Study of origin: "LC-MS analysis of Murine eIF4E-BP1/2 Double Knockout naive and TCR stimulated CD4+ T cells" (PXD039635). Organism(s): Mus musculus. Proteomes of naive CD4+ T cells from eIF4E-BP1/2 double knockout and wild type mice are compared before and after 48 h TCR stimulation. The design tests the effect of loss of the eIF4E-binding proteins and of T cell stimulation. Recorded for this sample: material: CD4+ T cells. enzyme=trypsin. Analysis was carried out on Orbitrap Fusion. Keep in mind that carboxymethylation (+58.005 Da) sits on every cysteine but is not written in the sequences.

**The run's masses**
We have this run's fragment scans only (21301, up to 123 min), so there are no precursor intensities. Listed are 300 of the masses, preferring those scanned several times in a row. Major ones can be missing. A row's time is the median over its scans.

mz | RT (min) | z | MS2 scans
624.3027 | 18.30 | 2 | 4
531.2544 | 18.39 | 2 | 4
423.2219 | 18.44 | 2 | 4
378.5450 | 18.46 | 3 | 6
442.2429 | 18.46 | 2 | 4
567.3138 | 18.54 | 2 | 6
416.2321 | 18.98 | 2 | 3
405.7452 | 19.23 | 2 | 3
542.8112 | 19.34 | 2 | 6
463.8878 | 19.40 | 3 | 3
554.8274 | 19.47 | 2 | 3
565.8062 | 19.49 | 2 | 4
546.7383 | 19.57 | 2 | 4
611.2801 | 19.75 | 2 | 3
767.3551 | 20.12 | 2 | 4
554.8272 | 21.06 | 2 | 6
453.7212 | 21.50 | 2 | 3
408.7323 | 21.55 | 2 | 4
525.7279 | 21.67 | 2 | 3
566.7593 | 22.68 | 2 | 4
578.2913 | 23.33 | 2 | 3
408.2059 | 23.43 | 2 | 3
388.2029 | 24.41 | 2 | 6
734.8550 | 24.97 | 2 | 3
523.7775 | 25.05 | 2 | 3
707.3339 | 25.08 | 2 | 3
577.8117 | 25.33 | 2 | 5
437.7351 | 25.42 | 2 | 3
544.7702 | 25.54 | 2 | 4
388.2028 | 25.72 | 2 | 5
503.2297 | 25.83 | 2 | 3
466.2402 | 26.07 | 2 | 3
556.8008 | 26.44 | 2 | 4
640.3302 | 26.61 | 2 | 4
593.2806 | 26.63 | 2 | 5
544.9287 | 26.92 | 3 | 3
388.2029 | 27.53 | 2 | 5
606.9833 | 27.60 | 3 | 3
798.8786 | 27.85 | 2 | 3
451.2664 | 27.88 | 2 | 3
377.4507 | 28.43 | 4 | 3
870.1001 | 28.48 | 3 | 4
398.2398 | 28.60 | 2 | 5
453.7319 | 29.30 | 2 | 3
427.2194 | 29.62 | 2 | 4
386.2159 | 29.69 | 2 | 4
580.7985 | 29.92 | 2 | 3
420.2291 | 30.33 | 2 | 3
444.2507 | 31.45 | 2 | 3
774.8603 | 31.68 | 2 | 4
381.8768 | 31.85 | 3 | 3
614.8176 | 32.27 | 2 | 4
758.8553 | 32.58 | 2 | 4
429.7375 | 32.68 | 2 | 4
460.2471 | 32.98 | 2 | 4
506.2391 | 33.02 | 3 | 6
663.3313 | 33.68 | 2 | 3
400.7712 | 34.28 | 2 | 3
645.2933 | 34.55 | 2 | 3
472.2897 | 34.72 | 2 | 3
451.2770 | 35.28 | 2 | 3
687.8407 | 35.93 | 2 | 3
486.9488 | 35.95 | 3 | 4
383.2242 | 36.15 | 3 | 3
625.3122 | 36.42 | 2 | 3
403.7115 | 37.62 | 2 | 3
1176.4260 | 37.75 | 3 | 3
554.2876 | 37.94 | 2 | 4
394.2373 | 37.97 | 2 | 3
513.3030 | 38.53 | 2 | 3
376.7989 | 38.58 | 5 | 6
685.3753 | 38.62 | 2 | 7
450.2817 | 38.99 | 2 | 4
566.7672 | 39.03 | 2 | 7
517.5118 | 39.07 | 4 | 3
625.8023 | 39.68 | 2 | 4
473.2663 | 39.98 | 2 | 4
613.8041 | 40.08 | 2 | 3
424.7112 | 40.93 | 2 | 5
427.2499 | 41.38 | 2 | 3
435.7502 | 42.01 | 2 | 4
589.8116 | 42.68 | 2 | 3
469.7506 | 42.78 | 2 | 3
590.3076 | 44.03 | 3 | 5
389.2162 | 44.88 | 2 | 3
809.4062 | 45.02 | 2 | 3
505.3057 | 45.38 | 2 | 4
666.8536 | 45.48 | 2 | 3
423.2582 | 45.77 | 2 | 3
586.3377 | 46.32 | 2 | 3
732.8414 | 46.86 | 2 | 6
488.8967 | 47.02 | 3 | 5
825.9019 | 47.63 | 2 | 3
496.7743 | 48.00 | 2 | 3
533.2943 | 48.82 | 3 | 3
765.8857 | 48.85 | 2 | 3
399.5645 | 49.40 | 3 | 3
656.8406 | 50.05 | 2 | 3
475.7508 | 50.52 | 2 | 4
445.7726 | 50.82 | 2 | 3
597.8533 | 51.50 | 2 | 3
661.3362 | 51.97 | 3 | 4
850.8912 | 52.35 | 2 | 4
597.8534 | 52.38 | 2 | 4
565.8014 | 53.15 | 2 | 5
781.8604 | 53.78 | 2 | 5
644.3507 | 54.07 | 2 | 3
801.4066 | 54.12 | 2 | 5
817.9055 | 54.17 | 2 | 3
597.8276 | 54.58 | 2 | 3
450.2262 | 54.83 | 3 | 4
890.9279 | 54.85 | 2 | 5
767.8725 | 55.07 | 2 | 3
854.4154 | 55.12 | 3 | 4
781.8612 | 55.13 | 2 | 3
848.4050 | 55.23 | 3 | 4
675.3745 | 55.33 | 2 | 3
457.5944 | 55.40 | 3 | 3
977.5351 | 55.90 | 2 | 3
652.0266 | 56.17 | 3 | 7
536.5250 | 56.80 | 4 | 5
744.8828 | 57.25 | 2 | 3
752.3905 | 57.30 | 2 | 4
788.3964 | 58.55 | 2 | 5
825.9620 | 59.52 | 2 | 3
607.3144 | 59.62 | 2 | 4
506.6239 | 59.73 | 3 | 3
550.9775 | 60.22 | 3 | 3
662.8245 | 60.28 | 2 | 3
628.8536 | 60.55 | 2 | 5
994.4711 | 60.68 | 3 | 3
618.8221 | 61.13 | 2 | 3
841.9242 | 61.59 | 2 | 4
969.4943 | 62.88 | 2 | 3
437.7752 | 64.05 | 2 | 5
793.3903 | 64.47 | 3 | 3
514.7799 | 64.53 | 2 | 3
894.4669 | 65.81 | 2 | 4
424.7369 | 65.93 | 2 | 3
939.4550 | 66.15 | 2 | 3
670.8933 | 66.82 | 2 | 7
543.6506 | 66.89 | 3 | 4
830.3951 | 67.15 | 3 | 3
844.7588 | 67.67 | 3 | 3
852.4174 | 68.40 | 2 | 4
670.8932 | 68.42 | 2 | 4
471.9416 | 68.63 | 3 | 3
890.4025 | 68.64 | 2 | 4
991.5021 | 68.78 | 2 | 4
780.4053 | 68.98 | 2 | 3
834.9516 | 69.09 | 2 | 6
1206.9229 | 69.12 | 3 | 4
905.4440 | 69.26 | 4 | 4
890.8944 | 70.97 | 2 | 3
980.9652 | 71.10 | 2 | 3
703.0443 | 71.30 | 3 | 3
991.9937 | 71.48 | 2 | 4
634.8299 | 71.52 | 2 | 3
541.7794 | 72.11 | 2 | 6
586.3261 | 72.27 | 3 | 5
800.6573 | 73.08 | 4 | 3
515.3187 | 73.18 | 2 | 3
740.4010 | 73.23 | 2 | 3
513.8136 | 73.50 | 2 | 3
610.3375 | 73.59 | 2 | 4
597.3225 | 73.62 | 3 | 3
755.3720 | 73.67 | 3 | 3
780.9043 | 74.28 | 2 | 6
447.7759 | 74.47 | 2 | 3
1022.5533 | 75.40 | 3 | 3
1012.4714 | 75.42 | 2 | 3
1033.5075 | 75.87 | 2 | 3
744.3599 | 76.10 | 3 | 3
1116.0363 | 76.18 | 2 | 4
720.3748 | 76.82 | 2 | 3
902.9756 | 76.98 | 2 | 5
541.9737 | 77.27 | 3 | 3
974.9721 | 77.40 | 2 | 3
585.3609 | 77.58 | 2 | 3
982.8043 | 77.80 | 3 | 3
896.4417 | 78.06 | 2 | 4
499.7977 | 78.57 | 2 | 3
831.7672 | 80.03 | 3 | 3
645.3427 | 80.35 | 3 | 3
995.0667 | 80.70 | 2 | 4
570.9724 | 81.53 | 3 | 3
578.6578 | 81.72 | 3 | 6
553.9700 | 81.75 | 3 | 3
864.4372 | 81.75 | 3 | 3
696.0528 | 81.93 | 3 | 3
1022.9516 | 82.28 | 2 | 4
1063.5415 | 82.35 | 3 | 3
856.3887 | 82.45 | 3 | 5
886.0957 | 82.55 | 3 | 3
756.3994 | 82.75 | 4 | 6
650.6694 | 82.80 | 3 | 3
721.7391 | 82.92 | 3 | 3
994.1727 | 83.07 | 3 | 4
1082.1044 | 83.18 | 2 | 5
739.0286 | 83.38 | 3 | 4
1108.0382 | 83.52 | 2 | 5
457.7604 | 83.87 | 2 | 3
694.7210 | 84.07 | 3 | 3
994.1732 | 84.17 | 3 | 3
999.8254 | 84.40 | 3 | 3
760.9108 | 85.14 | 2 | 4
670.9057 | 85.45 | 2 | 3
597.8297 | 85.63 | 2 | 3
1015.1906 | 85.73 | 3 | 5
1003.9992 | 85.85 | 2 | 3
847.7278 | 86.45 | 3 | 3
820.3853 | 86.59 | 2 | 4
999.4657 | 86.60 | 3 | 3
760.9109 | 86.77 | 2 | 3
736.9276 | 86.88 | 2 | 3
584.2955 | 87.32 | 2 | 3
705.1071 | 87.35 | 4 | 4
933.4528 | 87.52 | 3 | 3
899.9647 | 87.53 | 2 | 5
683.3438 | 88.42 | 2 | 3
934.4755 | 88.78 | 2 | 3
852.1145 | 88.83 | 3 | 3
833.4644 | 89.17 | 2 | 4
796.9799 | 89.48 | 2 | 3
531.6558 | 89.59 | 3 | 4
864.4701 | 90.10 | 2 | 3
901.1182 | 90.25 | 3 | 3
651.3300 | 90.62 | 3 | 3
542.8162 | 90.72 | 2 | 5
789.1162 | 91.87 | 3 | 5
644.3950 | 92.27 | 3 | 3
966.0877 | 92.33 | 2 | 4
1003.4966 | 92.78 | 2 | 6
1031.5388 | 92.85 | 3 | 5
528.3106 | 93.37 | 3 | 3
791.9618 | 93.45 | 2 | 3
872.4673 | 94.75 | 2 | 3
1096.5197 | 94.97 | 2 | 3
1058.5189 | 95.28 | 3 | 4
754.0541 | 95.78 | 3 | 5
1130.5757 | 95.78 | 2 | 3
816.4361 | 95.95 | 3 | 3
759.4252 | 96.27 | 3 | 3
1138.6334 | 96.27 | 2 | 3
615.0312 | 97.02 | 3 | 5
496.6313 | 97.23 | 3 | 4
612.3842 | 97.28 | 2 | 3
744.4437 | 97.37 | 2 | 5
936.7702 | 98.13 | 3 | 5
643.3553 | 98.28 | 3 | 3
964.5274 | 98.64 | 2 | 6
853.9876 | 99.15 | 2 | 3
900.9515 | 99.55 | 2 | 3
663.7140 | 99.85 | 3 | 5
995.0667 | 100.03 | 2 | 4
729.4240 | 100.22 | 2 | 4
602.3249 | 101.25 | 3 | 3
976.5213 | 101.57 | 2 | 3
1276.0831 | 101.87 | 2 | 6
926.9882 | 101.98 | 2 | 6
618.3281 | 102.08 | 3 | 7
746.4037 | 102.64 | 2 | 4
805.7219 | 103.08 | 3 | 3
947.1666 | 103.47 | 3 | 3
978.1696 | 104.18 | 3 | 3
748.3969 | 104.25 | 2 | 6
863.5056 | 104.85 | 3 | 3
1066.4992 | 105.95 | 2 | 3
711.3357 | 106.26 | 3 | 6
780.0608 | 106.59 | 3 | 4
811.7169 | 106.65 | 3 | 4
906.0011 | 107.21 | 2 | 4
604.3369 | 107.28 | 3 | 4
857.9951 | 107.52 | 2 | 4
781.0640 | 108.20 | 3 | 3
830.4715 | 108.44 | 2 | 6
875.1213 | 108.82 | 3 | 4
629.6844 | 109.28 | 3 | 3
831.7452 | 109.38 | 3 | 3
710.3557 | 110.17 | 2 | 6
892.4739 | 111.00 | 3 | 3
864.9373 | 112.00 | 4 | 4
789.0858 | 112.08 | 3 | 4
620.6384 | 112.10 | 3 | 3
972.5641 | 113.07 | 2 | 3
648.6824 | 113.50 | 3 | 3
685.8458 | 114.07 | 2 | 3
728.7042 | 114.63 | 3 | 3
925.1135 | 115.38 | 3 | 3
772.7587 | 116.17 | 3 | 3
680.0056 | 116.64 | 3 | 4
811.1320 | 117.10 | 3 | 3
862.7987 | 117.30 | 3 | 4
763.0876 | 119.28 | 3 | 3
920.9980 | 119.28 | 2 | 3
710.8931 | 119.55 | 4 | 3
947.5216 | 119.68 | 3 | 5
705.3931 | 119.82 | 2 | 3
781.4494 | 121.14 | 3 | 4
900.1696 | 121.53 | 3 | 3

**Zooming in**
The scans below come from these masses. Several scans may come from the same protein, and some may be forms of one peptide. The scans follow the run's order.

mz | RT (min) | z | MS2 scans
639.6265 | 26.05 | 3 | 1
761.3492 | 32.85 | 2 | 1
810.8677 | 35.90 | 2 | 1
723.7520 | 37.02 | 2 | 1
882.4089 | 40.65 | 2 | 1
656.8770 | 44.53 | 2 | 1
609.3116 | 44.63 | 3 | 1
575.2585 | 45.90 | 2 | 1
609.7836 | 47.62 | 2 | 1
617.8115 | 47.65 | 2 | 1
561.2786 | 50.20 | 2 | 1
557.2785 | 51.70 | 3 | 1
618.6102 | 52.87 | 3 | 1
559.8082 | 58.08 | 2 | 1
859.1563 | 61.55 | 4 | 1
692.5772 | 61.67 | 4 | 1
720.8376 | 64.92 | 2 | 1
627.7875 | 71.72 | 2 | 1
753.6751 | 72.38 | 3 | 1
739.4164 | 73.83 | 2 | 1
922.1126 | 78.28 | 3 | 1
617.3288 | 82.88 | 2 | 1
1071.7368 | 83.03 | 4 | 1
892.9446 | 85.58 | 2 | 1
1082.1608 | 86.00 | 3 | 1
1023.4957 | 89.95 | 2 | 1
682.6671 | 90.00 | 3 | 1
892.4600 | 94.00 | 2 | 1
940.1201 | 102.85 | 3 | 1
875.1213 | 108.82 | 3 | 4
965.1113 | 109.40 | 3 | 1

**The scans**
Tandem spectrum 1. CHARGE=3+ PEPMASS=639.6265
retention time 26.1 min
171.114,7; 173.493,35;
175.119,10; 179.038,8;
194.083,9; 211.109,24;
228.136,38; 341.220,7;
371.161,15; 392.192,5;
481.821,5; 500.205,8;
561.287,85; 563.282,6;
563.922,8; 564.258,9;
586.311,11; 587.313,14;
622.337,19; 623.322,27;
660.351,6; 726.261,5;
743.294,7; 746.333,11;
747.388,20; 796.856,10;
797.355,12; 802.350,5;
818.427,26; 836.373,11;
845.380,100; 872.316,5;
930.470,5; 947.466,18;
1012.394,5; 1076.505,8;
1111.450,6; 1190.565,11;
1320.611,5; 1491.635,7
Fragment assignments: 175.119 -> y1+; 561.287 -> y4+; 660.351 -> y5+; 747.388 -> y6+; 818.427 -> y7+; 947.466 -> y8+; 1076.505 -> y9+; 1190.565 -> y10+; 1491.635 -> y13+; 746.333 -> y13++; 796.856 -> y14++; 845.380 -> y15++; 563.922 -> y15+++; 228.136 -> b2+; 836.373 -> y15-H2O++; 211.109 -> b2-NH3+; 371.161 -> internal-PTGD; 500.205 -> internal-PTGDE; 564.258 -> y15+++ isotope; 797.355 -> y14++ isotope
Putative IDs:
  VQPTGDENEEASVPCKR (0.99)
Protein: Ribosomal oxygenase 2 (Riox2, Q8CD15)

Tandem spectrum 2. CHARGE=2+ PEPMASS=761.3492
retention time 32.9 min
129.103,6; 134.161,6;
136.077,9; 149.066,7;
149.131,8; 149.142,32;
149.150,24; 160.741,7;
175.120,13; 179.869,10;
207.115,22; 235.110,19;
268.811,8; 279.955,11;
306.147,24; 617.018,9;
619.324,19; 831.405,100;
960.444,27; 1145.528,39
Fragment assignments: 175.120 -> y1+; 619.324 -> y7+; 831.405 -> y9+; 960.444 -> y10+; 1145.528 -> y12+; 235.110 -> b2+; 306.147 -> b3+; 207.115 -> a2+
Putative IDs:
  SFAAGQEPDASAASGR (0.90)
Protein: Sentrin-specific protease 7 (Senp7, Q8BUH8)

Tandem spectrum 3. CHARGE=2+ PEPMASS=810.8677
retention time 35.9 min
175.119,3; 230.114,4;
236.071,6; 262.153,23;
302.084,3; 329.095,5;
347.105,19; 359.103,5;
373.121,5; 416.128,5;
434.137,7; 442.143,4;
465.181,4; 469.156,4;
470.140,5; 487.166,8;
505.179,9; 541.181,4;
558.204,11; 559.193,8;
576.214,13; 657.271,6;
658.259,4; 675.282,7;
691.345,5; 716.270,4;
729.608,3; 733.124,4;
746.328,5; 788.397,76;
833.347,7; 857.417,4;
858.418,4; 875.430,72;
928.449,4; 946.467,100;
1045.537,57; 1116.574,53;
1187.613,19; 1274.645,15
Fragment assignments: 175.119 -> y1+; 262.153 -> y2+; 691.345 -> y7+; 788.397 -> y8+; 875.430 -> y9+; 946.467 -> y10+; 1045.537 -> y11+; 1116.574 -> y12+; 1187.613 -> y13+; 1274.645 -> y14+; 347.105 -> b3+; 434.137 -> b4+; 505.179 -> b5+; 576.214 -> b6+; 675.282 -> b7+; 833.347 -> b9+; 857.417 -> y9-H2O+; 928.449 -> y10-H2O+; 329.095 -> b3-H2O+; 416.128 -> b4-H2O+; 487.166 -> b5-H2O+; 558.204 -> b6-H2O+; 657.271 -> b7-H2O+; 658.259 -> b7-NH3+; 230.114 -> internal-SAA; 858.418 -> y9-H2O+ isotope
Putative IDs:
  CGQSAAVASPGGSIDSR (0.99)
Protein: Filamin-A (Flna, Q8BTM8)

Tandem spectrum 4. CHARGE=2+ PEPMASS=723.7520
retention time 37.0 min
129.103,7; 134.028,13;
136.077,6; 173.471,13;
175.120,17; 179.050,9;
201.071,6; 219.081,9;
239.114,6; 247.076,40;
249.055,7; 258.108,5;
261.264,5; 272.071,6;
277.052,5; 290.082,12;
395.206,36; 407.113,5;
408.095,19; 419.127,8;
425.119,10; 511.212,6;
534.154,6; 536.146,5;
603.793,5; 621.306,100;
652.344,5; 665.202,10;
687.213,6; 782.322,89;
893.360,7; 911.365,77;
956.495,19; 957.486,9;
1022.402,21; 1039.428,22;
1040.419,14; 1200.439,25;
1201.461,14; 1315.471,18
Fragment assignments: 175.120 -> y1+; 395.206 -> y3+; 621.306 -> y5+; 782.322 -> y6+; 911.365 -> y7+; 1039.428 -> y8+; 1200.439 -> y9+; 1315.471 -> y10+; 247.076 -> b2+; 408.095 -> b3+; 536.146 -> b4+; 665.202 -> b5+; 893.360 -> y7-H2O+; 1022.402 -> y8-NH3+; 511.212 -> y8-H2O++; 219.081 -> a2+; 249.055 -> internal-DC-CO; 277.052 -> internal-DC; 290.082 -> internal-CQ; 419.127 -> internal-CQE; 534.154 -> internal-DCQE; 136.077 -> Y immonium
Putative IDs:
  MDCQECPEGYR (0.99)
Protein: Filamin-A (Flna, Q8BTM8)

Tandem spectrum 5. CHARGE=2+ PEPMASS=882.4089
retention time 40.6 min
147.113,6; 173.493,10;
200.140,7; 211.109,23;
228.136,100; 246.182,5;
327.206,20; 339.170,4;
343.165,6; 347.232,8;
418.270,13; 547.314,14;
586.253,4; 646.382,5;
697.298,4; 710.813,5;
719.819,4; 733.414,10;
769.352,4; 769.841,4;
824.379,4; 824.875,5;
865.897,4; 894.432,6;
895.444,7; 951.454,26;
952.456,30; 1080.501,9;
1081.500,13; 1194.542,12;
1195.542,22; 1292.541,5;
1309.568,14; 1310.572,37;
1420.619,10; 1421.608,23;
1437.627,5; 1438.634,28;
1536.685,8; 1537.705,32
Fragment assignments: 147.113 -> y1+; 246.182 -> y2+; 347.232 -> y3+; 418.270 -> y4+; 547.314 -> y5+; 646.382 -> y6+; 733.414 -> y7+; 894.432 -> y8+; 951.454 -> y9+; 1080.501 -> y10+; 1194.542 -> y11+; 1309.568 -> y12+; 1437.627 -> y13+; 1536.685 -> y14+; 228.136 -> b2+; 327.206 -> b3+; 1292.541 -> y12-NH3+; 211.109 -> b2-NH3+; 200.140 -> a2+; 343.165 -> internal-VQD; 952.456 -> y9+ isotope
Putative IDs:
  VQVQDNEGCSVEATVK (0.99)
Protein: Filamin-A (Flna, Q8BTM8)

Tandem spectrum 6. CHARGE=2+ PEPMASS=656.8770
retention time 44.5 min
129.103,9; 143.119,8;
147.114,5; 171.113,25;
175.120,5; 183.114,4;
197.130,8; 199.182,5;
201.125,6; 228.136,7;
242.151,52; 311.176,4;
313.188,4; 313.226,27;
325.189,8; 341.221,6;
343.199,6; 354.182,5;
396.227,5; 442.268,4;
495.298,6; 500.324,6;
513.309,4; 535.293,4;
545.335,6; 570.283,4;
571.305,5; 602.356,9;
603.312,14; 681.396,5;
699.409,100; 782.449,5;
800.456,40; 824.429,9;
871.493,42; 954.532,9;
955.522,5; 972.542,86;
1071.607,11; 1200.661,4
Fragment assignments: 147.114 -> y1+; 545.335 -> y5+; 602.356 -> y6+; 699.409 -> y7+; 800.456 -> y8+; 871.493 -> y9+; 972.542 -> y10+; 1071.607 -> y11+; 171.113 -> b2+; 242.151 -> b3+; 341.221 -> b4+; 442.268 -> b5+; 513.309 -> b6+; 129.103 -> y1-H2O+; 681.396 -> y7-H2O+; 782.449 -> y8-H2O+; 954.532 -> y10-H2O+; 955.522 -> y10-NH3+; 495.298 -> b6-H2O+; 143.119 -> a2+; 313.226 -> a4+; 183.114 -> internal-VT-H2O; 201.125 -> internal-VT; 228.136 -> internal-GAV; 343.199 -> internal-AVTA
Putative IDs:
  LGAVTATPGPTSLK (0.99)
Protein: Zinc finger protein 512 (Znf512, Q69Z99)

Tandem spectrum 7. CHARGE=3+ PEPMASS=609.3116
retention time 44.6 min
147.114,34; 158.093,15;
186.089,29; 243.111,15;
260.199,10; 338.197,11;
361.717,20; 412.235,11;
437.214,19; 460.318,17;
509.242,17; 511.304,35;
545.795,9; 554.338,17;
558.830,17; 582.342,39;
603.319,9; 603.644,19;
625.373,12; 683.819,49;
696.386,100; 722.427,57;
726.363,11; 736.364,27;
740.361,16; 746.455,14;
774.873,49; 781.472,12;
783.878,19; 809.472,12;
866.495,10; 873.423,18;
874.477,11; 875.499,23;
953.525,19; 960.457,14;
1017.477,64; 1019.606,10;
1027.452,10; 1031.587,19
Fragment assignments: 147.114 -> y1+; 260.199 -> y2+; 460.318 -> y4+; 736.364 -> y6+; 873.423 -> y7+; 437.214 -> y7++; 960.457 -> y8+; 1017.477 -> y9+; 509.242 -> y9++; 412.235 -> b4+; 511.304 -> b5+; 582.342 -> b6+; 696.386 -> b7+; 809.472 -> b8+; 866.495 -> b9+; 953.525 -> b10+; 545.795 -> b11++; 683.819 -> b13++; 740.361 -> b14++; 783.878 -> b15++; 774.873 -> b15-H2O++; 781.472 -> a8+; 603.319 -> parent-H2O+++; 603.644 -> parent-NH3+++; 158.093 -> internal-AN-CO; 186.089 -> internal-AN
Putative IDs:
  RAPSVANIGSHCDLSLK (0.99)
Protein: Filamin-A (Flna, Q8BTM8)

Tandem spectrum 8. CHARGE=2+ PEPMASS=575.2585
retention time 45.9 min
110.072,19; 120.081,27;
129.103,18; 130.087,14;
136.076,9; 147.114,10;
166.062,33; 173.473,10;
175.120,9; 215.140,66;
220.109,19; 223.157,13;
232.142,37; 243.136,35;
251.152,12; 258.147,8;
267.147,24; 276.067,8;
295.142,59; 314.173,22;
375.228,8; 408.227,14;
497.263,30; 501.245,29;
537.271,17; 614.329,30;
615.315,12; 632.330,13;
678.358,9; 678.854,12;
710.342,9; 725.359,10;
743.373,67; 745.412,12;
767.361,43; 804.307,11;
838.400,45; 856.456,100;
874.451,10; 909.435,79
Fragment assignments: 147.114 -> y1+; 632.330 -> y5+; 745.412 -> y6+; 874.451 -> y7+; 276.067 -> b2+; 129.103 -> y1-H2O+; 130.087 -> y1-NH3+; 258.147 -> y2-H2O+; 856.456 -> y7-H2O+
Putative IDs:
  CNELQDIEK (0.99)
Protein: SWI/SNF-related matrix-associated actin-dependent regulator of chromatin subfamily A member 5 (Smarca5, Q91ZW3) (or a close relative)

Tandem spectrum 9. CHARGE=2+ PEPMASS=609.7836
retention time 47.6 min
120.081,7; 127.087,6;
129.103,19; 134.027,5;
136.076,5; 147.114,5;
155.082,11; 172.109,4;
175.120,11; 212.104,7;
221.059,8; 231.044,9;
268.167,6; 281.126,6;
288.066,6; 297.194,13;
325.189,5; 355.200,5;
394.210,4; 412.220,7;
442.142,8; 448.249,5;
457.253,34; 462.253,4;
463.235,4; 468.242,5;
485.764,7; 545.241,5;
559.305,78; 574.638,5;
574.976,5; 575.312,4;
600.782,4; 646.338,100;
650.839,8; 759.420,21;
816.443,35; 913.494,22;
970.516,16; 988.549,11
Fragment assignments: 175.120 -> y1+; 462.253 -> y4+; 559.305 -> y5+; 646.338 -> y6+; 759.420 -> y7+; 816.443 -> y8+; 913.494 -> y9+; 457.253 -> y9++; 970.516 -> y10+; 485.764 -> y10++; 448.249 -> y9-H2O++; 231.044 -> b2-H2O+; 288.066 -> b3-H2O+; 442.142 -> b5-H2O+; 134.027 -> a1+; 221.059 -> a2+; 600.782 -> parent-H2O++; 127.087 -> internal-GP-CO; 155.082 -> internal-GP; 212.104 -> internal-GPG; 268.167 -> internal-PGL; 325.189 -> internal-GPGL; 355.200 -> internal-PGLS
Putative IDs:
  CSGPGLSPGMVR (0.99)
Protein: Filamin-A (Flna, Q8BTM8)

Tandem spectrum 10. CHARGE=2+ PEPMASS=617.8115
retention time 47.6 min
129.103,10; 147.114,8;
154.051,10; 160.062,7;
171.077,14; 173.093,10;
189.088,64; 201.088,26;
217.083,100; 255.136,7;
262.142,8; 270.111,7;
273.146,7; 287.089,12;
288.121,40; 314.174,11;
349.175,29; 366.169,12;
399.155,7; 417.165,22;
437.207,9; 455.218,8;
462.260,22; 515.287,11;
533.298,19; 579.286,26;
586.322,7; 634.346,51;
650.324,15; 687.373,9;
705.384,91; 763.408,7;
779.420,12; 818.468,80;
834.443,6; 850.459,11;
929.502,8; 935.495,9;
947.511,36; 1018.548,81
Fragment assignments: 147.114 -> y1+; 262.142 -> y2+; 349.175 -> y3+; 462.260 -> y4+; 533.298 -> y5+; 634.346 -> y6+; 705.384 -> y7+; 818.468 -> y8+; 947.511 -> y9+; 1018.548 -> y10+; 217.083 -> b2+; 288.121 -> b3+; 417.165 -> b4+; 129.103 -> y1-H2O+; 515.287 -> y5-H2O+; 687.373 -> y7-H2O+; 929.502 -> y9-H2O+; 270.111 -> b3-H2O+; 399.155 -> b4-H2O+; 189.088 -> a2+; 173.093 -> internal-AT; 201.088 -> internal-EA; 314.174 -> internal-AEL
Putative IDs:
  SEAELATALSDK (0.99)
Protein: Lamin-B2 (Lmnb2, P21619)

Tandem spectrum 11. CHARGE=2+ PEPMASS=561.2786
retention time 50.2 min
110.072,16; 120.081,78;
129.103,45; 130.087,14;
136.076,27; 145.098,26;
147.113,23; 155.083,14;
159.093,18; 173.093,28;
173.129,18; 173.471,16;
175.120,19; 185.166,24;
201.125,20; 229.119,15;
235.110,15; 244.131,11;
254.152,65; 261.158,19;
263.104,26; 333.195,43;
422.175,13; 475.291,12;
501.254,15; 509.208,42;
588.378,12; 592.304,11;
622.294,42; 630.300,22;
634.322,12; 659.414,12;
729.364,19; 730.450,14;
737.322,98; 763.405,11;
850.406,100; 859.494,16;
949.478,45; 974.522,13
Fragment assignments: 147.113 -> y1+; 261.158 -> y2+; 422.175 -> y3+; 509.208 -> y4+; 622.294 -> y5+; 737.322 -> y6+; 850.406 -> y7+; 949.478 -> y8+; 173.093 -> b2+; 129.103 -> y1-H2O+; 130.087 -> y1-NH3+; 244.131 -> y2-NH3+; 155.083 -> b2-H2O+; 254.152 -> b3-H2O+; 145.098 -> a2+; 173.129 -> internal-TV-CO; 201.125 -> internal-TV; 229.119 -> internal-LD
Putative IDs:
  ATVLDLSCNK (0.99)
Protein: Leucine-rich repeat-containing protein 59 (Lrrc59, Q922Q8)

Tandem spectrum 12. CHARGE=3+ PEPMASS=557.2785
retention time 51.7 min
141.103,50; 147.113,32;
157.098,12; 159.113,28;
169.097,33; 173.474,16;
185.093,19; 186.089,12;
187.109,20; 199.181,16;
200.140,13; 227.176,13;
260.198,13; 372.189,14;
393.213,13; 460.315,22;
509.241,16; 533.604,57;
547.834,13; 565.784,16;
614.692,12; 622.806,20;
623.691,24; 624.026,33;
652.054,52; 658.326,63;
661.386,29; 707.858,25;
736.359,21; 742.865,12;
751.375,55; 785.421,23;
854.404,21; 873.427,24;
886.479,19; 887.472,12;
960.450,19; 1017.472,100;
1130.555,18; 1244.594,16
Compared with scan 7, the neutral mass is about 156.10 Da lighter. The peaks in common include that scan's y1+, y2+, y4+, y6+, y7+, y8+, y9+ and y9++.
Fragment assignments: 147.113 -> y1+; 260.198 -> y2+; 460.315 -> y4+; 736.359 -> y6+; 873.427 -> y7+; 960.450 -> y8+; 1017.472 -> y9+; 509.241 -> y9++; 1130.555 -> y10+; 565.784 -> y10++; 1244.594 -> y11+; 622.806 -> y11++; 658.326 -> y12++; 707.858 -> y13++; 751.375 -> y14++; 533.604 -> y15+++; 169.097 -> b2+; 742.865 -> y14-NH3++; 141.103 -> a2+; 157.098 -> internal-PS-CO; 159.113 -> internal-SV-CO; 185.093 -> internal-PS; 186.089 -> internal-AN; 187.109 -> internal-SV; 372.189 -> internal-SVAN
Putative IDs:
  APSVANIGSHCDLSLK (0.99)
Protein: Filamin-A (Flna, Q8BTM8)

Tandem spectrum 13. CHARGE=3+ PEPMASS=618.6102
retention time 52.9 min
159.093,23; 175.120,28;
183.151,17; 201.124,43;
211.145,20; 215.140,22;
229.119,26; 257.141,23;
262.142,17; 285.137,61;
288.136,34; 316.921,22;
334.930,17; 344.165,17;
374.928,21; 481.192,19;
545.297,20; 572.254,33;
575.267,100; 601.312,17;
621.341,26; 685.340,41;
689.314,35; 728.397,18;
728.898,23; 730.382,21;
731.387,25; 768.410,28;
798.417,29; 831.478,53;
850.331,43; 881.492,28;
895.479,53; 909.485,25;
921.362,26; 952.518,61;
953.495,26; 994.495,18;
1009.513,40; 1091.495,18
Fragment assignments: 175.120 -> y1+; 575.267 -> y5+; 288.136 -> y5++; 689.314 -> y6+; 850.331 -> y7+; 921.362 -> y8+; 730.382 -> b7-H2O+
Putative IDs:
  SPYTVTVGQACNPAACR (0.90)
Protein: Filamin-A (Flna, Q8BTM8)

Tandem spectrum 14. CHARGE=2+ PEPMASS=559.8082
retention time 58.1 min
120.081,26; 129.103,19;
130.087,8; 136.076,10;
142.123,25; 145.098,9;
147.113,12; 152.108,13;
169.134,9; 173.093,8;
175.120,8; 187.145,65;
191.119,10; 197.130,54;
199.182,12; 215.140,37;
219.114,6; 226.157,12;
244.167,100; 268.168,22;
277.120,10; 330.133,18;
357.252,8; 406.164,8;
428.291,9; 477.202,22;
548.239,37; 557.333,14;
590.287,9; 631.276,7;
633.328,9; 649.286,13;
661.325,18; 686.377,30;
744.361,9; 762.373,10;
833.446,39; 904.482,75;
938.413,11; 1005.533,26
Fragment assignments: 147.113 -> y1+; 244.167 -> y2+; 357.252 -> y3+; 428.291 -> y4+; 557.333 -> y5+; 686.377 -> y6+; 833.446 -> y7+; 904.482 -> y8+; 1005.533 -> y9+; 215.140 -> b2+; 762.373 -> b7+; 129.103 -> y1-H2O+; 130.087 -> y1-NH3+; 226.157 -> y2-H2O+; 197.130 -> b2-H2O+; 268.168 -> b3-H2O+; 744.361 -> b7-H2O+; 187.145 -> a2+; 145.098 -> internal-TA-CO; 173.093 -> internal-TA; 191.119 -> internal-AF-CO; 219.114 -> internal-AF; 277.120 -> internal-FE; 330.133 -> internal-EEA; 406.164 -> internal-FEE; 477.202 -> internal-AFEE; 120.081 -> F immonium
Putative IDs:
  LTAFEEAIPK (0.99)
Protein: Aspartyl aminopeptidase (Dnpep, Q9Z2W0)

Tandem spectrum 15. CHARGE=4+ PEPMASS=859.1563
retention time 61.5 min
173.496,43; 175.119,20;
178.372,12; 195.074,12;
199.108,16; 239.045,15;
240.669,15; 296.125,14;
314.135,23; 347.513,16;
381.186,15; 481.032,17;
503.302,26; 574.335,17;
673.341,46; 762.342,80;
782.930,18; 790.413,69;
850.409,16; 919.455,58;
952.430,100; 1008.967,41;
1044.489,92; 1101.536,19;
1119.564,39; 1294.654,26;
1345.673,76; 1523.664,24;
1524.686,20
Fragment assignments: 175.119 -> y1+; 503.302 -> y4+; 574.335 -> y5+; 790.413 -> y7+; 919.455 -> y8+; 1119.564 -> y10+; 1345.673 -> y12+; 673.341 -> y12++; 1523.664 -> b14+; 762.342 -> b14++; 952.430 -> b18++; 1008.967 -> b19++; 1044.489 -> b20++; 296.125 -> internal-PES-H2O; 314.135 -> internal-PES
Putative IDs:
  KLEESGEDSHQDPAPPEGLAPESLESEATNLR with an M+1 precursor (0.90)
Protein: Sentrin-specific protease 7 (Senp7, Q8BUH8)

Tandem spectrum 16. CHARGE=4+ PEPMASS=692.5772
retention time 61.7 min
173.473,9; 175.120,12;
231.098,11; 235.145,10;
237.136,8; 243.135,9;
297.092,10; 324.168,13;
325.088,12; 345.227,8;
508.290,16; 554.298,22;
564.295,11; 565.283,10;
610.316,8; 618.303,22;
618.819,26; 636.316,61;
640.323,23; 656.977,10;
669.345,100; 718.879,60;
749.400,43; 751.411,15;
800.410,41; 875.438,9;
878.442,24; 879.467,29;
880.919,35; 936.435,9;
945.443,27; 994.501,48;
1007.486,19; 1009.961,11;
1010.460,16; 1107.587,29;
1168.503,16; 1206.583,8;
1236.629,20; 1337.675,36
Fragment assignments: 175.120 -> y1+; 345.227 -> y3+; 508.290 -> y4+; 751.411 -> y6+; 879.467 -> y7+; 994.501 -> y8+; 1107.587 -> y9+; 554.298 -> y9++; 1236.629 -> y10+; 618.819 -> y10++; 1337.675 -> y11+; 669.345 -> y11++; 718.879 -> y12++; 800.410 -> y13++; 880.919 -> y14++; 945.443 -> y15++; 1009.961 -> y16++; 237.136 -> b2+; 324.168 -> b3+; 565.283 -> b6+; 636.316 -> b7+; 749.400 -> b8+; 878.442 -> b9+; 1007.486 -> b10+; 1168.503 -> b11+; 936.435 -> y15-H2O++; 618.303 -> b7-H2O+; 231.098 -> internal-TE; 243.135 -> internal-LE; 297.092 -> internal-CY-CO; 325.088 -> internal-CY; 1010.460 -> y16++ isotope
Putative IDs:
  VHSPSGALEECYVTEIDQDKYAVR (0.99)
Protein: Filamin-A (Flna, Q8BTM8)

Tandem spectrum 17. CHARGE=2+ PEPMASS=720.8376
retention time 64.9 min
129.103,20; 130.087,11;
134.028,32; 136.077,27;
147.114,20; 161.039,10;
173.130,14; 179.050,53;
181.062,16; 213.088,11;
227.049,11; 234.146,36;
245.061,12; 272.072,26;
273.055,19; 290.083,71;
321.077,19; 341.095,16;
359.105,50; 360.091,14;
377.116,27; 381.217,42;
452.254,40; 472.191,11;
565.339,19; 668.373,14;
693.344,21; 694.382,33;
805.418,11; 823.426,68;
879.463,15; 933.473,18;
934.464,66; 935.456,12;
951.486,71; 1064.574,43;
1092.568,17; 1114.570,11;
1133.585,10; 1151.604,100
Fragment assignments: 147.114 -> y1+; 234.146 -> y2+; 381.217 -> y3+; 452.254 -> y4+; 565.339 -> y5+; 694.382 -> y6+; 823.426 -> y7+; 951.486 -> y8+; 1064.574 -> y9+; 1151.604 -> y10+; 290.083 -> b2+; 377.116 -> b3+; 129.103 -> y1-H2O+; 130.087 -> y1-NH3+; 805.418 -> y7-H2O+; 933.473 -> y8-H2O+; 934.464 -> y8-NH3+; 1133.585 -> y10-H2O+; 272.072 -> b2-H2O+; 273.055 -> b2-NH3+; 359.105 -> b3-H2O+; 360.091 -> b3-NH3+; 472.191 -> b4-H2O+; 134.028 -> a1+
Putative IDs:
  CQSLQEELAFSK (0.99)
Protein: Lamin-B2 (Lmnb2, P21619)

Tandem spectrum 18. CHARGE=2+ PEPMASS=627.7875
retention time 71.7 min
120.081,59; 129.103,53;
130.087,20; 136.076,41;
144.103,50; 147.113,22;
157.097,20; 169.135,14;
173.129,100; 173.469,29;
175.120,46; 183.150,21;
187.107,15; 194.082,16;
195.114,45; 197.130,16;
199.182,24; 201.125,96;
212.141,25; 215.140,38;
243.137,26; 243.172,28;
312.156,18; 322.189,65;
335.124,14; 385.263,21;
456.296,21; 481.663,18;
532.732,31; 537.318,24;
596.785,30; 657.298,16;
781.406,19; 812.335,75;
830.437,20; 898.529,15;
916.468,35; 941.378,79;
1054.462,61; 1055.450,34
Fragment assignments: 175.120 -> y1+; 322.189 -> y2+; 812.335 -> y6+; 941.378 -> y7+; 1054.462 -> y8+; 201.125 -> b2+; 173.129 -> a2+; 215.140 -> internal-IE-CO; 243.137 -> internal-IE; 120.081 -> F immonium
Putative IDs:
  SIIECVDDFR (0.99)
Protein: SEC23-interacting protein (Sec23ip, Q6NZC7)

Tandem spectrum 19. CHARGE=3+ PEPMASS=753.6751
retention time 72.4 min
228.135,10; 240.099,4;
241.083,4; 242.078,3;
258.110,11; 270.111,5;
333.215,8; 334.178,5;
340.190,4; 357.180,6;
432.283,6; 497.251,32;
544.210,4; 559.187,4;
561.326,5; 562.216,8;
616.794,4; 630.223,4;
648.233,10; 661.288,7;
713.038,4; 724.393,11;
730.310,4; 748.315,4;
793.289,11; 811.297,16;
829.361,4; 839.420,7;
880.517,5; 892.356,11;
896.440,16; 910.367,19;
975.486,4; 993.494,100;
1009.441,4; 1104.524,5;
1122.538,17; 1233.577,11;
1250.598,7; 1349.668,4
Fragment assignments: 333.215 -> y3+; 432.283 -> y4+; 561.326 -> y5+; 724.393 -> y6+; 839.420 -> y7+; 896.440 -> y8+; 993.494 -> y9+; 497.251 -> y9++; 1122.538 -> y10+; 1250.598 -> y11+; 1349.668 -> y12+; 648.233 -> b7+; 811.297 -> b8+; 910.367 -> b9+; 1009.441 -> b10+; 975.486 -> y9-H2O+; 1104.524 -> y10-H2O+; 1233.577 -> y11-NH3+; 616.794 -> y11-H2O++; 242.078 -> b3-H2O+; 559.187 -> b6-H2O+; 630.223 -> b7-H2O+; 793.289 -> b8-H2O+; 892.356 -> b9-H2O+; 228.135 -> internal-VQ; 240.099 -> internal-QE-H2O; 258.110 -> internal-QE; 270.111 -> internal-PGD; 334.178 -> internal-VAY; 357.180 -> internal-VQE; 562.216 -> internal-PGDYE; 661.288 -> internal-PGDYEV
Putative IDs:
  DGSCGVAYVVQEPGDYEVSVK (0.99)
Protein: Filamin-A (Flna, Q8BTM8)

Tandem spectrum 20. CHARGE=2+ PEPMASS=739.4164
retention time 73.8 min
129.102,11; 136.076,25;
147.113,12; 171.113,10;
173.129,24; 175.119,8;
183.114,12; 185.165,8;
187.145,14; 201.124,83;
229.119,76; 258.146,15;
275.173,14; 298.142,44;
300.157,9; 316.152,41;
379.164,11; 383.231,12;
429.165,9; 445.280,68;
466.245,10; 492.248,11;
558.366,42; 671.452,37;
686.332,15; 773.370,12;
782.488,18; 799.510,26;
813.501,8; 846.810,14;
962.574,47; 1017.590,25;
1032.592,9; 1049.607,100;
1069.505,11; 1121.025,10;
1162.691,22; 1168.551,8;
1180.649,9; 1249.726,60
Fragment assignments: 147.113 -> y1+; 275.173 -> y2+; 445.280 -> y4+; 558.366 -> y5+; 671.452 -> y6+; 799.510 -> y7+; 962.574 -> y8+; 1049.607 -> y9+; 1162.691 -> y10+; 1249.726 -> y11+; 229.119 -> b2+; 316.152 -> b3+; 129.102 -> y1-H2O+; 258.146 -> y2-NH3+; 782.488 -> y7-NH3+; 298.142 -> b3-H2O+; 201.124 -> a2+; 379.164 -> internal-SYQ; 492.248 -> internal-LSYQ; 136.076 -> Y immonium
Putative IDs:
  VESLSYQLLGLQK (0.99)
Protein: Lamin-B2 (Lmnb2, P21619)
Probably mixed in: LGEYGFQNAILVR, charge 2, m/z 740.40; its peaks: 171.113 -> b2+; 175.119 -> y1+; 300.157 -> b3+; 813.501 -> y7+; 1017.590 -> y9+; 1180.649 -> y10+

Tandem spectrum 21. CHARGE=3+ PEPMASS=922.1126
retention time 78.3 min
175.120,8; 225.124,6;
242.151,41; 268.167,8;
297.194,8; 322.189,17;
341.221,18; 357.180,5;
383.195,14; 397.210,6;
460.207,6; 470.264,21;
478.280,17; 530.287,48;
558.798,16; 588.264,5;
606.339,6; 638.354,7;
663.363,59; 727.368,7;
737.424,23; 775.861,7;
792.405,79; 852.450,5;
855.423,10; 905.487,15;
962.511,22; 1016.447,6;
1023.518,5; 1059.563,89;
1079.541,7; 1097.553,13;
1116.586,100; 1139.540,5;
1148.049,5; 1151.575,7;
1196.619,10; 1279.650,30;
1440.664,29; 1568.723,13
Fragment assignments: 175.120 -> y1+; 322.189 -> y2+; 478.280 -> y4+; 606.339 -> y5+; 663.363 -> y6+; 792.405 -> y7+; 905.487 -> y8+; 962.511 -> y9+; 1059.563 -> y10+; 530.287 -> y10++; 1116.586 -> y11+; 558.798 -> y11++; 1279.650 -> y12+; 1440.664 -> y13+; 1568.723 -> y14+; 1148.049 -> y22++; 242.151 -> b2+; 341.221 -> b3+; 470.264 -> b4+; 638.354 -> b6+; 737.424 -> b7+; 852.450 -> b8+; 1097.553 -> b11+; 1196.619 -> b12+; 775.861 -> y14-H2O++; 1139.540 -> y22-NH3++; 225.124 -> b2-NH3+; 1079.541 -> b11-H2O+; 268.167 -> internal-PAV; 357.180 -> internal-QVE; 383.195 -> internal-PAVD; 397.210 -> internal-VEPA
Putative IDs:
  LQVEPAVDTSGVQCYGPGIEGQGVFR (0.99)
Protein: Filamin-A (Flna, Q8BTM8)

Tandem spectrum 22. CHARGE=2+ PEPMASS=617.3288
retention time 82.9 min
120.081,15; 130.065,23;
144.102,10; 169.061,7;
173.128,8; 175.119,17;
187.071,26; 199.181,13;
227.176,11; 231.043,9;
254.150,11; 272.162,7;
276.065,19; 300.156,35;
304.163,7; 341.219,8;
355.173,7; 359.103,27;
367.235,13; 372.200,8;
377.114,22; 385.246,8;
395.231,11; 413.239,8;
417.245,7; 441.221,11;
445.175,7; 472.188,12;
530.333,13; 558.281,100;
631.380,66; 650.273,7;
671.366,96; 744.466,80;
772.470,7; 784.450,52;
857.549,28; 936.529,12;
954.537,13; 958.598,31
Fragment assignments: 175.119 -> y1+; 304.163 -> y2+; 417.245 -> y3+; 530.333 -> y4+; 631.380 -> y5+; 744.466 -> y6+; 857.549 -> y7+; 958.598 -> y8+; 276.065 -> b2+; 377.114 -> b3+; 359.103 -> b3-H2O+; 472.188 -> b4-H2O+
Putative IDs:
  CNTLITLIER (0.99)
Protein: SWI/SNF-related matrix-associated actin-dependent regulator of chromatin subfamily A member 5 (Smarca5, Q91ZW3)

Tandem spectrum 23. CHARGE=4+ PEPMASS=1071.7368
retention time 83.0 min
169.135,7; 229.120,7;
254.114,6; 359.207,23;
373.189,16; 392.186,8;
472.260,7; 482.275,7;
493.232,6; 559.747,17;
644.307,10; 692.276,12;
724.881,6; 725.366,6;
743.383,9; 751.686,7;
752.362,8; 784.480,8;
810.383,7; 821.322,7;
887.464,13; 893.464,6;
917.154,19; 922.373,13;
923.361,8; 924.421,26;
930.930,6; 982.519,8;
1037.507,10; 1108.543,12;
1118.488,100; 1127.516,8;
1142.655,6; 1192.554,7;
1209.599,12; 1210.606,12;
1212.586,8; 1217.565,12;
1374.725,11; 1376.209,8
Fragment assignments: 359.207 -> y3+; 692.276 -> y6+; 821.322 -> y7+; 922.373 -> y8+; 1118.488 -> y10+; 559.747 -> y10++; 1217.565 -> y11+; 930.930 -> y17++; 229.120 -> b2+; 392.186 -> b3+; 493.232 -> b4+; 373.189 -> internal-PFQ; 472.260 -> internal-PFQV; 644.307 -> internal-PSSPFQ
Putative IDs:
  VEYTPYEEGVHSVDVTYDGSPVPSSPFQVPVTEGCDPSR (0.90)
Protein: Filamin-A (Flna, Q8BTM8)

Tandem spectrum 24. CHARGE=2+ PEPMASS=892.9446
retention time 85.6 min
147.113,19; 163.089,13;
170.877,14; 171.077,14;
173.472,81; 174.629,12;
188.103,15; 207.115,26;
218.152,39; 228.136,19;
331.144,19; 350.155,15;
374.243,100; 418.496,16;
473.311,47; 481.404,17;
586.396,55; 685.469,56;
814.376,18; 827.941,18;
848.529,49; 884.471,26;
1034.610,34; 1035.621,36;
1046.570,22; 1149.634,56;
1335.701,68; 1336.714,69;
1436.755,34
Fragment assignments: 147.113 -> y1+; 218.152 -> y2+; 374.243 -> y4+; 473.311 -> y5+; 586.396 -> y6+; 685.469 -> y7+; 848.529 -> y8+; 1034.610 -> y9+; 1149.634 -> y10+; 1335.701 -> y12+; 1436.755 -> y13+; 331.144 -> b3-H2O+; 207.115 -> a2+; 228.136 -> internal-GVA; 350.155 -> internal-WY; 1035.621 -> y9+ isotope; 1336.714 -> y12+ isotope
Putative IDs:
  FSNTGEDWYVLVGVAK (0.99)
Protein: Splicing factor 3B subunit 3 (Sf3b3, Q921M3)

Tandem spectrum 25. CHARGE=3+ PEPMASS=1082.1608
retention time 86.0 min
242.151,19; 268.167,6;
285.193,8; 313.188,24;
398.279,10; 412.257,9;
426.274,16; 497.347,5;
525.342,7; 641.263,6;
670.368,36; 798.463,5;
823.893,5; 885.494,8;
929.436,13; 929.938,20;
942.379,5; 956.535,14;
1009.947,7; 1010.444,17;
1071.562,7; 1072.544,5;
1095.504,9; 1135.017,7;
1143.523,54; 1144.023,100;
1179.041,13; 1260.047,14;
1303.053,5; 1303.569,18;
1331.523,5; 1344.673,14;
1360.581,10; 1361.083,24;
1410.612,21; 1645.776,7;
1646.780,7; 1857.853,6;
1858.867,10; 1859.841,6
Fragment assignments: 670.368 -> y6+; 798.463 -> y7+; 885.494 -> y8+; 956.535 -> y9+; 1071.562 -> y10+; 1344.673 -> y12+; 1645.776 -> y14+; 1857.853 -> y16+; 929.436 -> y16++; 1009.947 -> y17++; 1143.523 -> y20++; 1179.041 -> y21++; 1303.053 -> y23++; 1360.581 -> y24++; 242.151 -> b3+; 313.188 -> b4+; 426.274 -> b5+; 525.342 -> b6+; 1135.017 -> y20-NH3++; 285.193 -> a4+; 398.279 -> a5+; 497.347 -> a6+; 268.167 -> internal-PGL; 412.257 -> internal-SKPV; 641.263 -> internal-PGLCPD; 929.938 -> y16++ isotope; 1010.444 -> y17++ isotope; 1144.023 -> y20++ isotope; 1361.083 -> y24++ isotope; 1646.780 -> y14+ isotope; 1858.867 -> y16+ isotope
Putative IDs:
  ALGALVDSCAPGLCPDWDSWDASKPVNNAR (0.99)
Protein: Filamin-A (Flna, Q8BTM8)

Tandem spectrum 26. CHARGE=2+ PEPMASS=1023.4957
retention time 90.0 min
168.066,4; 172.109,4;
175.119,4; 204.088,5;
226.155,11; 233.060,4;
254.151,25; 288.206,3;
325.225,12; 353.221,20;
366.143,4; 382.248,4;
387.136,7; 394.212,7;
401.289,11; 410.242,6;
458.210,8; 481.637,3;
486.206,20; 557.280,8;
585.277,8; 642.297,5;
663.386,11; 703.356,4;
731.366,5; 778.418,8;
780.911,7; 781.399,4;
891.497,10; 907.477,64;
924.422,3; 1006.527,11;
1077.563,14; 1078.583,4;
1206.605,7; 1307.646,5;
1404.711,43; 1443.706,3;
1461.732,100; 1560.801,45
Fragment assignments: 175.119 -> y1+; 288.206 -> y2+; 401.289 -> y3+; 663.386 -> y5+; 778.418 -> y6+; 891.497 -> y7+; 1006.527 -> y8+; 1077.563 -> y9+; 1206.605 -> y10+; 1307.646 -> y11+; 1404.711 -> y12+; 1461.732 -> y13+; 731.366 -> y13++; 1560.801 -> y14+; 780.911 -> y14++; 907.477 -> y17++; 233.060 -> b2+; 387.136 -> b4+; 486.206 -> b5+; 585.277 -> b6+; 642.297 -> b7+; 1443.706 -> y13-H2O+; 458.210 -> a5+; 557.280 -> a6+; 254.151 -> internal-PGV; 353.221 -> internal-PGVV; 410.242 -> internal-PGVVG
Putative IDs:
  CAPGVVGPTEADIDFDIIR (0.99)
Protein: Filamin-A (Flna, Q8BTM8)

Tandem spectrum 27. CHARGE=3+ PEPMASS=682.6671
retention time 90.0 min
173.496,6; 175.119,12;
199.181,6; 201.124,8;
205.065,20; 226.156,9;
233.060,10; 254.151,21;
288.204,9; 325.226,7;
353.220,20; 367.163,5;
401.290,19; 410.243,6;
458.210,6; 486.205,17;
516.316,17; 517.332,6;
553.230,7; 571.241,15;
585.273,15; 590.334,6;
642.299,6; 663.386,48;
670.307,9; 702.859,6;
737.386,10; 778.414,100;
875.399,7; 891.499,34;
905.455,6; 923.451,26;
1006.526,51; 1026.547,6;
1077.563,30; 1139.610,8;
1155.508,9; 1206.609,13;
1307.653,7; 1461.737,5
Same neutral mass as scan 26, in a different charge state and at about the same time. Recurring here: that scan's y5+, y6+, y7+, y8+, y9+, y10+, y11+ and y13+.
Fragment assignments: 175.119 -> y1+; 288.204 -> y2+; 401.290 -> y3+; 516.316 -> y4+; 663.386 -> y5+; 778.414 -> y6+; 891.499 -> y7+; 1006.526 -> y8+; 1077.563 -> y9+; 1206.609 -> y10+; 1307.653 -> y11+; 702.859 -> y12++; 1461.737 -> y13+; 233.060 -> b2+; 486.205 -> b5+; 585.273 -> b6+; 642.299 -> b7+; 1155.508 -> b12+; 205.065 -> a2+; 458.210 -> a5+; 254.151 -> internal-PGV; 353.220 -> internal-PGVV; 410.243 -> internal-PGVVG
Putative IDs:
  CAPGVVGPTEADIDFDIIR (0.99)
Protein: Filamin-A (Flna, Q8BTM8)

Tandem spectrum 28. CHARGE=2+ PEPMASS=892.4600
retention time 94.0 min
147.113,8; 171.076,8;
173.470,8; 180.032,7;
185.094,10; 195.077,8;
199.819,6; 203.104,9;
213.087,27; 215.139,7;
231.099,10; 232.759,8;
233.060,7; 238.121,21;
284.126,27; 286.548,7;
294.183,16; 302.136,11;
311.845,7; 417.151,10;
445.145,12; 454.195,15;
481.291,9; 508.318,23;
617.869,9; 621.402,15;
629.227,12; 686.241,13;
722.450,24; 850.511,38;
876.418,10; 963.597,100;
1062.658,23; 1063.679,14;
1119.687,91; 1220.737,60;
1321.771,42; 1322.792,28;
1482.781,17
Fragment assignments: 147.113 -> y1+; 294.183 -> y2+; 508.318 -> y4+; 621.402 -> y5+; 722.450 -> y6+; 850.511 -> y7+; 963.597 -> y8+; 1062.658 -> y9+; 1119.687 -> y10+; 1220.737 -> y11+; 1321.771 -> y12+; 1482.781 -> y13+; 231.099 -> b2+; 302.136 -> b3+; 213.087 -> b2-H2O+; 284.126 -> b3-H2O+; 445.145 -> b4-H2O+; 203.104 -> a2+; 215.139 -> internal-TL; 233.060 -> internal-AC
Putative IDs:
  ETACTTGVLQTLTLFK (0.99)
Protein: Aspartyl aminopeptidase (Dnpep, Q9Z2W0)

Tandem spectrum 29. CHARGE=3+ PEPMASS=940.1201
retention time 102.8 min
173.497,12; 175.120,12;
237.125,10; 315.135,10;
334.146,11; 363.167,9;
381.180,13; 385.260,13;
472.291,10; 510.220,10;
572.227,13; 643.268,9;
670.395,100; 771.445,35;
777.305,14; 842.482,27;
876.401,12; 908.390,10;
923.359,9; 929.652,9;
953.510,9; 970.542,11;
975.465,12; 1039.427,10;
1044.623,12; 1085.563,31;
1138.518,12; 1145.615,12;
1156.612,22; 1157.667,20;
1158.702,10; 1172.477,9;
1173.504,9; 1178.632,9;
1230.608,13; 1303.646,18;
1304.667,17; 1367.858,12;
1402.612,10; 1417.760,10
Fragment assignments: 175.120 -> y1+; 385.260 -> y3+; 472.291 -> y4+; 670.395 -> y6+; 771.445 -> y7+; 842.482 -> y8+; 970.542 -> y9+; 1085.563 -> y10+; 1156.612 -> y11+; 1402.612 -> b13+; 953.510 -> y9-NH3+; 777.305 -> b8-H2O+; 237.125 -> a2+; 315.135 -> internal-ADQ; 334.146 -> internal-FAD
Putative IDs:
  YTPCGAGSYTIMVLFADQATPTSPIR (0.90)
Protein: Filamin-A (Flna, Q8BTM8)

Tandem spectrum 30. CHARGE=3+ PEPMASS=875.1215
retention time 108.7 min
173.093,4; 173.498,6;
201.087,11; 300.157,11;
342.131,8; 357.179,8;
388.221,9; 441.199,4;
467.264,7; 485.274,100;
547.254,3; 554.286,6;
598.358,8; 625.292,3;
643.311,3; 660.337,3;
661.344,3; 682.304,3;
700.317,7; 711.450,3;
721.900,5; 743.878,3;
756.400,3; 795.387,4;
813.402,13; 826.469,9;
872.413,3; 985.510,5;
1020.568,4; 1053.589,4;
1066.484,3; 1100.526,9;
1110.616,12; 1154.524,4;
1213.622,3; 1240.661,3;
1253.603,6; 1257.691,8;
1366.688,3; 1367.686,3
Fragment assignments: 388.221 -> y4+; 485.274 -> y5+; 598.358 -> y6+; 711.450 -> y7+; 826.469 -> y8+; 1053.589 -> y10+; 1110.616 -> y11+; 1257.691 -> y12+; 201.087 -> b2+; 300.157 -> b3+; 700.317 -> b7+; 813.402 -> b8+; 1154.524 -> b11+; 1253.603 -> b12+; 1366.688 -> b13+; 467.264 -> y5-H2O+; 1240.661 -> y12-NH3+; 625.292 -> b6-H2O+; 682.304 -> b7-H2O+; 795.387 -> b8-H2O+; 173.093 -> a2+; 342.131 -> internal-PED; 441.199 -> internal-PEDV; 554.286 -> internal-PEDVL; 1367.686 -> b13+ isotope
Putative IDs:
  AEVLDDGLPEDVLFGNLDLLPPSGK (0.99)
Protein: Cell cycle and apoptosis regulator protein 2 (Ccar2, Q8VDP4)

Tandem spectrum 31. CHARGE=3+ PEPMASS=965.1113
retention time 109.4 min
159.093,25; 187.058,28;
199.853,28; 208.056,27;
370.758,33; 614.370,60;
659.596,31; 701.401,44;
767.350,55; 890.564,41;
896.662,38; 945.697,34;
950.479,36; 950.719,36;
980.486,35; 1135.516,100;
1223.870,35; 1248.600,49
Fragment assignments: 614.370 -> y6+; 701.401 -> y7+; 1135.516 -> y11+; 1248.600 -> y12+
Putative IDs:
  LDNLHSCFCALQALIDSCASPASLAR (0.60)
Protein: Aspartyl aminopeptidase (Dnpep, Q9Z2W0), if the peptide is right

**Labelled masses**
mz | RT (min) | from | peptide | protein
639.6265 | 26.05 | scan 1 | VQPTGDENEEASVPCKR | Riox2
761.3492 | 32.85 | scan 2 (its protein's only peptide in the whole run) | SFAAGQEPDASAASGR | Senp7 (rests on one peptide)
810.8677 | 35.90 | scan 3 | CGQSAAVASPGGSIDSR | Flna
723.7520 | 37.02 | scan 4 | MDCQECPEGYR | Flna
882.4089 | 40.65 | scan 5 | VQVQDNEGCSVEATVK | Flna
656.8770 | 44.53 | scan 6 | LGAVTATPGPTSLK | Znf512
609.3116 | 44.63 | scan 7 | RAPSVANIGSHCDLSLK | Flna
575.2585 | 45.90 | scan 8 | CNELQDIEK | Smarca5 (or a close relative)
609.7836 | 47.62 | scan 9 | CSGPGLSPGMVR | Flna
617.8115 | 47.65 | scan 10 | SEAELATALSDK | Lmnb2
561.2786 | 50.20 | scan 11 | ATVLDLSCNK | Lrrc59
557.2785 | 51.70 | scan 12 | APSVANIGSHCDLSLK | Flna
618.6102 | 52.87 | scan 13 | SPYTVTVGQACNPAACR | Flna
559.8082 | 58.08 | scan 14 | LTAFEEAIPK | Dnpep
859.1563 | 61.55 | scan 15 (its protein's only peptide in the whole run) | KLEESGEDSHQDPAPPEGLAPESLESEATNLR with an M+1 precursor | Senp7 (rests on one peptide)
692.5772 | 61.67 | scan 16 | VHSPSGALEECYVTEIDQDKYAVR | Flna
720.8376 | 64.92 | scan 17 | CQSLQEELAFSK | Lmnb2
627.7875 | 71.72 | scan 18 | SIIECVDDFR | Sec23ip
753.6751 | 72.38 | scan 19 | DGSCGVAYVVQEPGDYEVSVK | Flna
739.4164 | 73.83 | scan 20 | VESLSYQLLGLQK | Lmnb2
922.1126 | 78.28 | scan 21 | LQVEPAVDTSGVQCYGPGIEGQGVFR | Flna
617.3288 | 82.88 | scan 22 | CNTLITLIER | Smarca5
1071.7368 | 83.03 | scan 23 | VEYTPYEEGVHSVDVTYDGSPVPSSPFQVPVTEGCDPSR | Flna
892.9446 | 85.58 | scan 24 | FSNTGEDWYVLVGVAK | Sf3b3
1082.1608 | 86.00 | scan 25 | ALGALVDSCAPGLCPDWDSWDASKPVNNAR | Flna
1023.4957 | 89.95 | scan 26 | CAPGVVGPTEADIDFDIIR | Flna
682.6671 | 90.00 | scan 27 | CAPGVVGPTEADIDFDIIR | Flna
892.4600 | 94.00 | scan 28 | ETACTTGVLQTLTLFK | Dnpep
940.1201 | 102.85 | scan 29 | YTPCGAGSYTIMVLFADQATPTSPIR | Flna
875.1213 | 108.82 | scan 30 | AEVLDDGLPEDVLFGNLDLLPPSGK | Ccar2
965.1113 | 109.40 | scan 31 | LDNLHSCFCALQALIDSCASPASLAR (uncertain) | Dnpep, if the peptide is right

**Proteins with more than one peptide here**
- Scans 2 and 15: 2 peptides of Sentrin-specific protease 7 (Senp7, Q8BUH8). These scans cover residues 331-378 of its 1037 residues.
- Scans 3, 4, 5, 7, 9, 12, 13, 16, 19, 21, 23, 25, 26, 27 and 29: 14 peptides of Filamin-A (Flna, Q8BTM8). These scans cover residues 8-24, 197-226, 468-484, 709-724, 810-828, 838-863, 1247-1272, 1319-1357, 1453-1464, 2149-2165, 2290-2310, 2368-2391 and 2474-2484 of its 2647 residues.
- Scans 8 and 22: 2 peptides of SWI/SNF-related matrix-associated actin-dependent regulator of chromatin subfamily A member 5 (Smarca5, Q91ZW3). These scans cover residues 890-898 and 1000-1009 of its 1051 residues. 1 of the peptides could also come from a close relative.
- Scans 10, 17 and 20: 3 peptides of Lamin-B2 (Lmnb2, P21619). These scans cover residues 137-148, 190-201 and 292-304 of its 596 residues.
- Scans 14 and 28: 2 peptides of Aspartyl aminopeptidase (Dnpep, Q9Z2W0). These scans cover residues 328-337 and 442-457 of its 473 residues. Scan 31 may belong here too.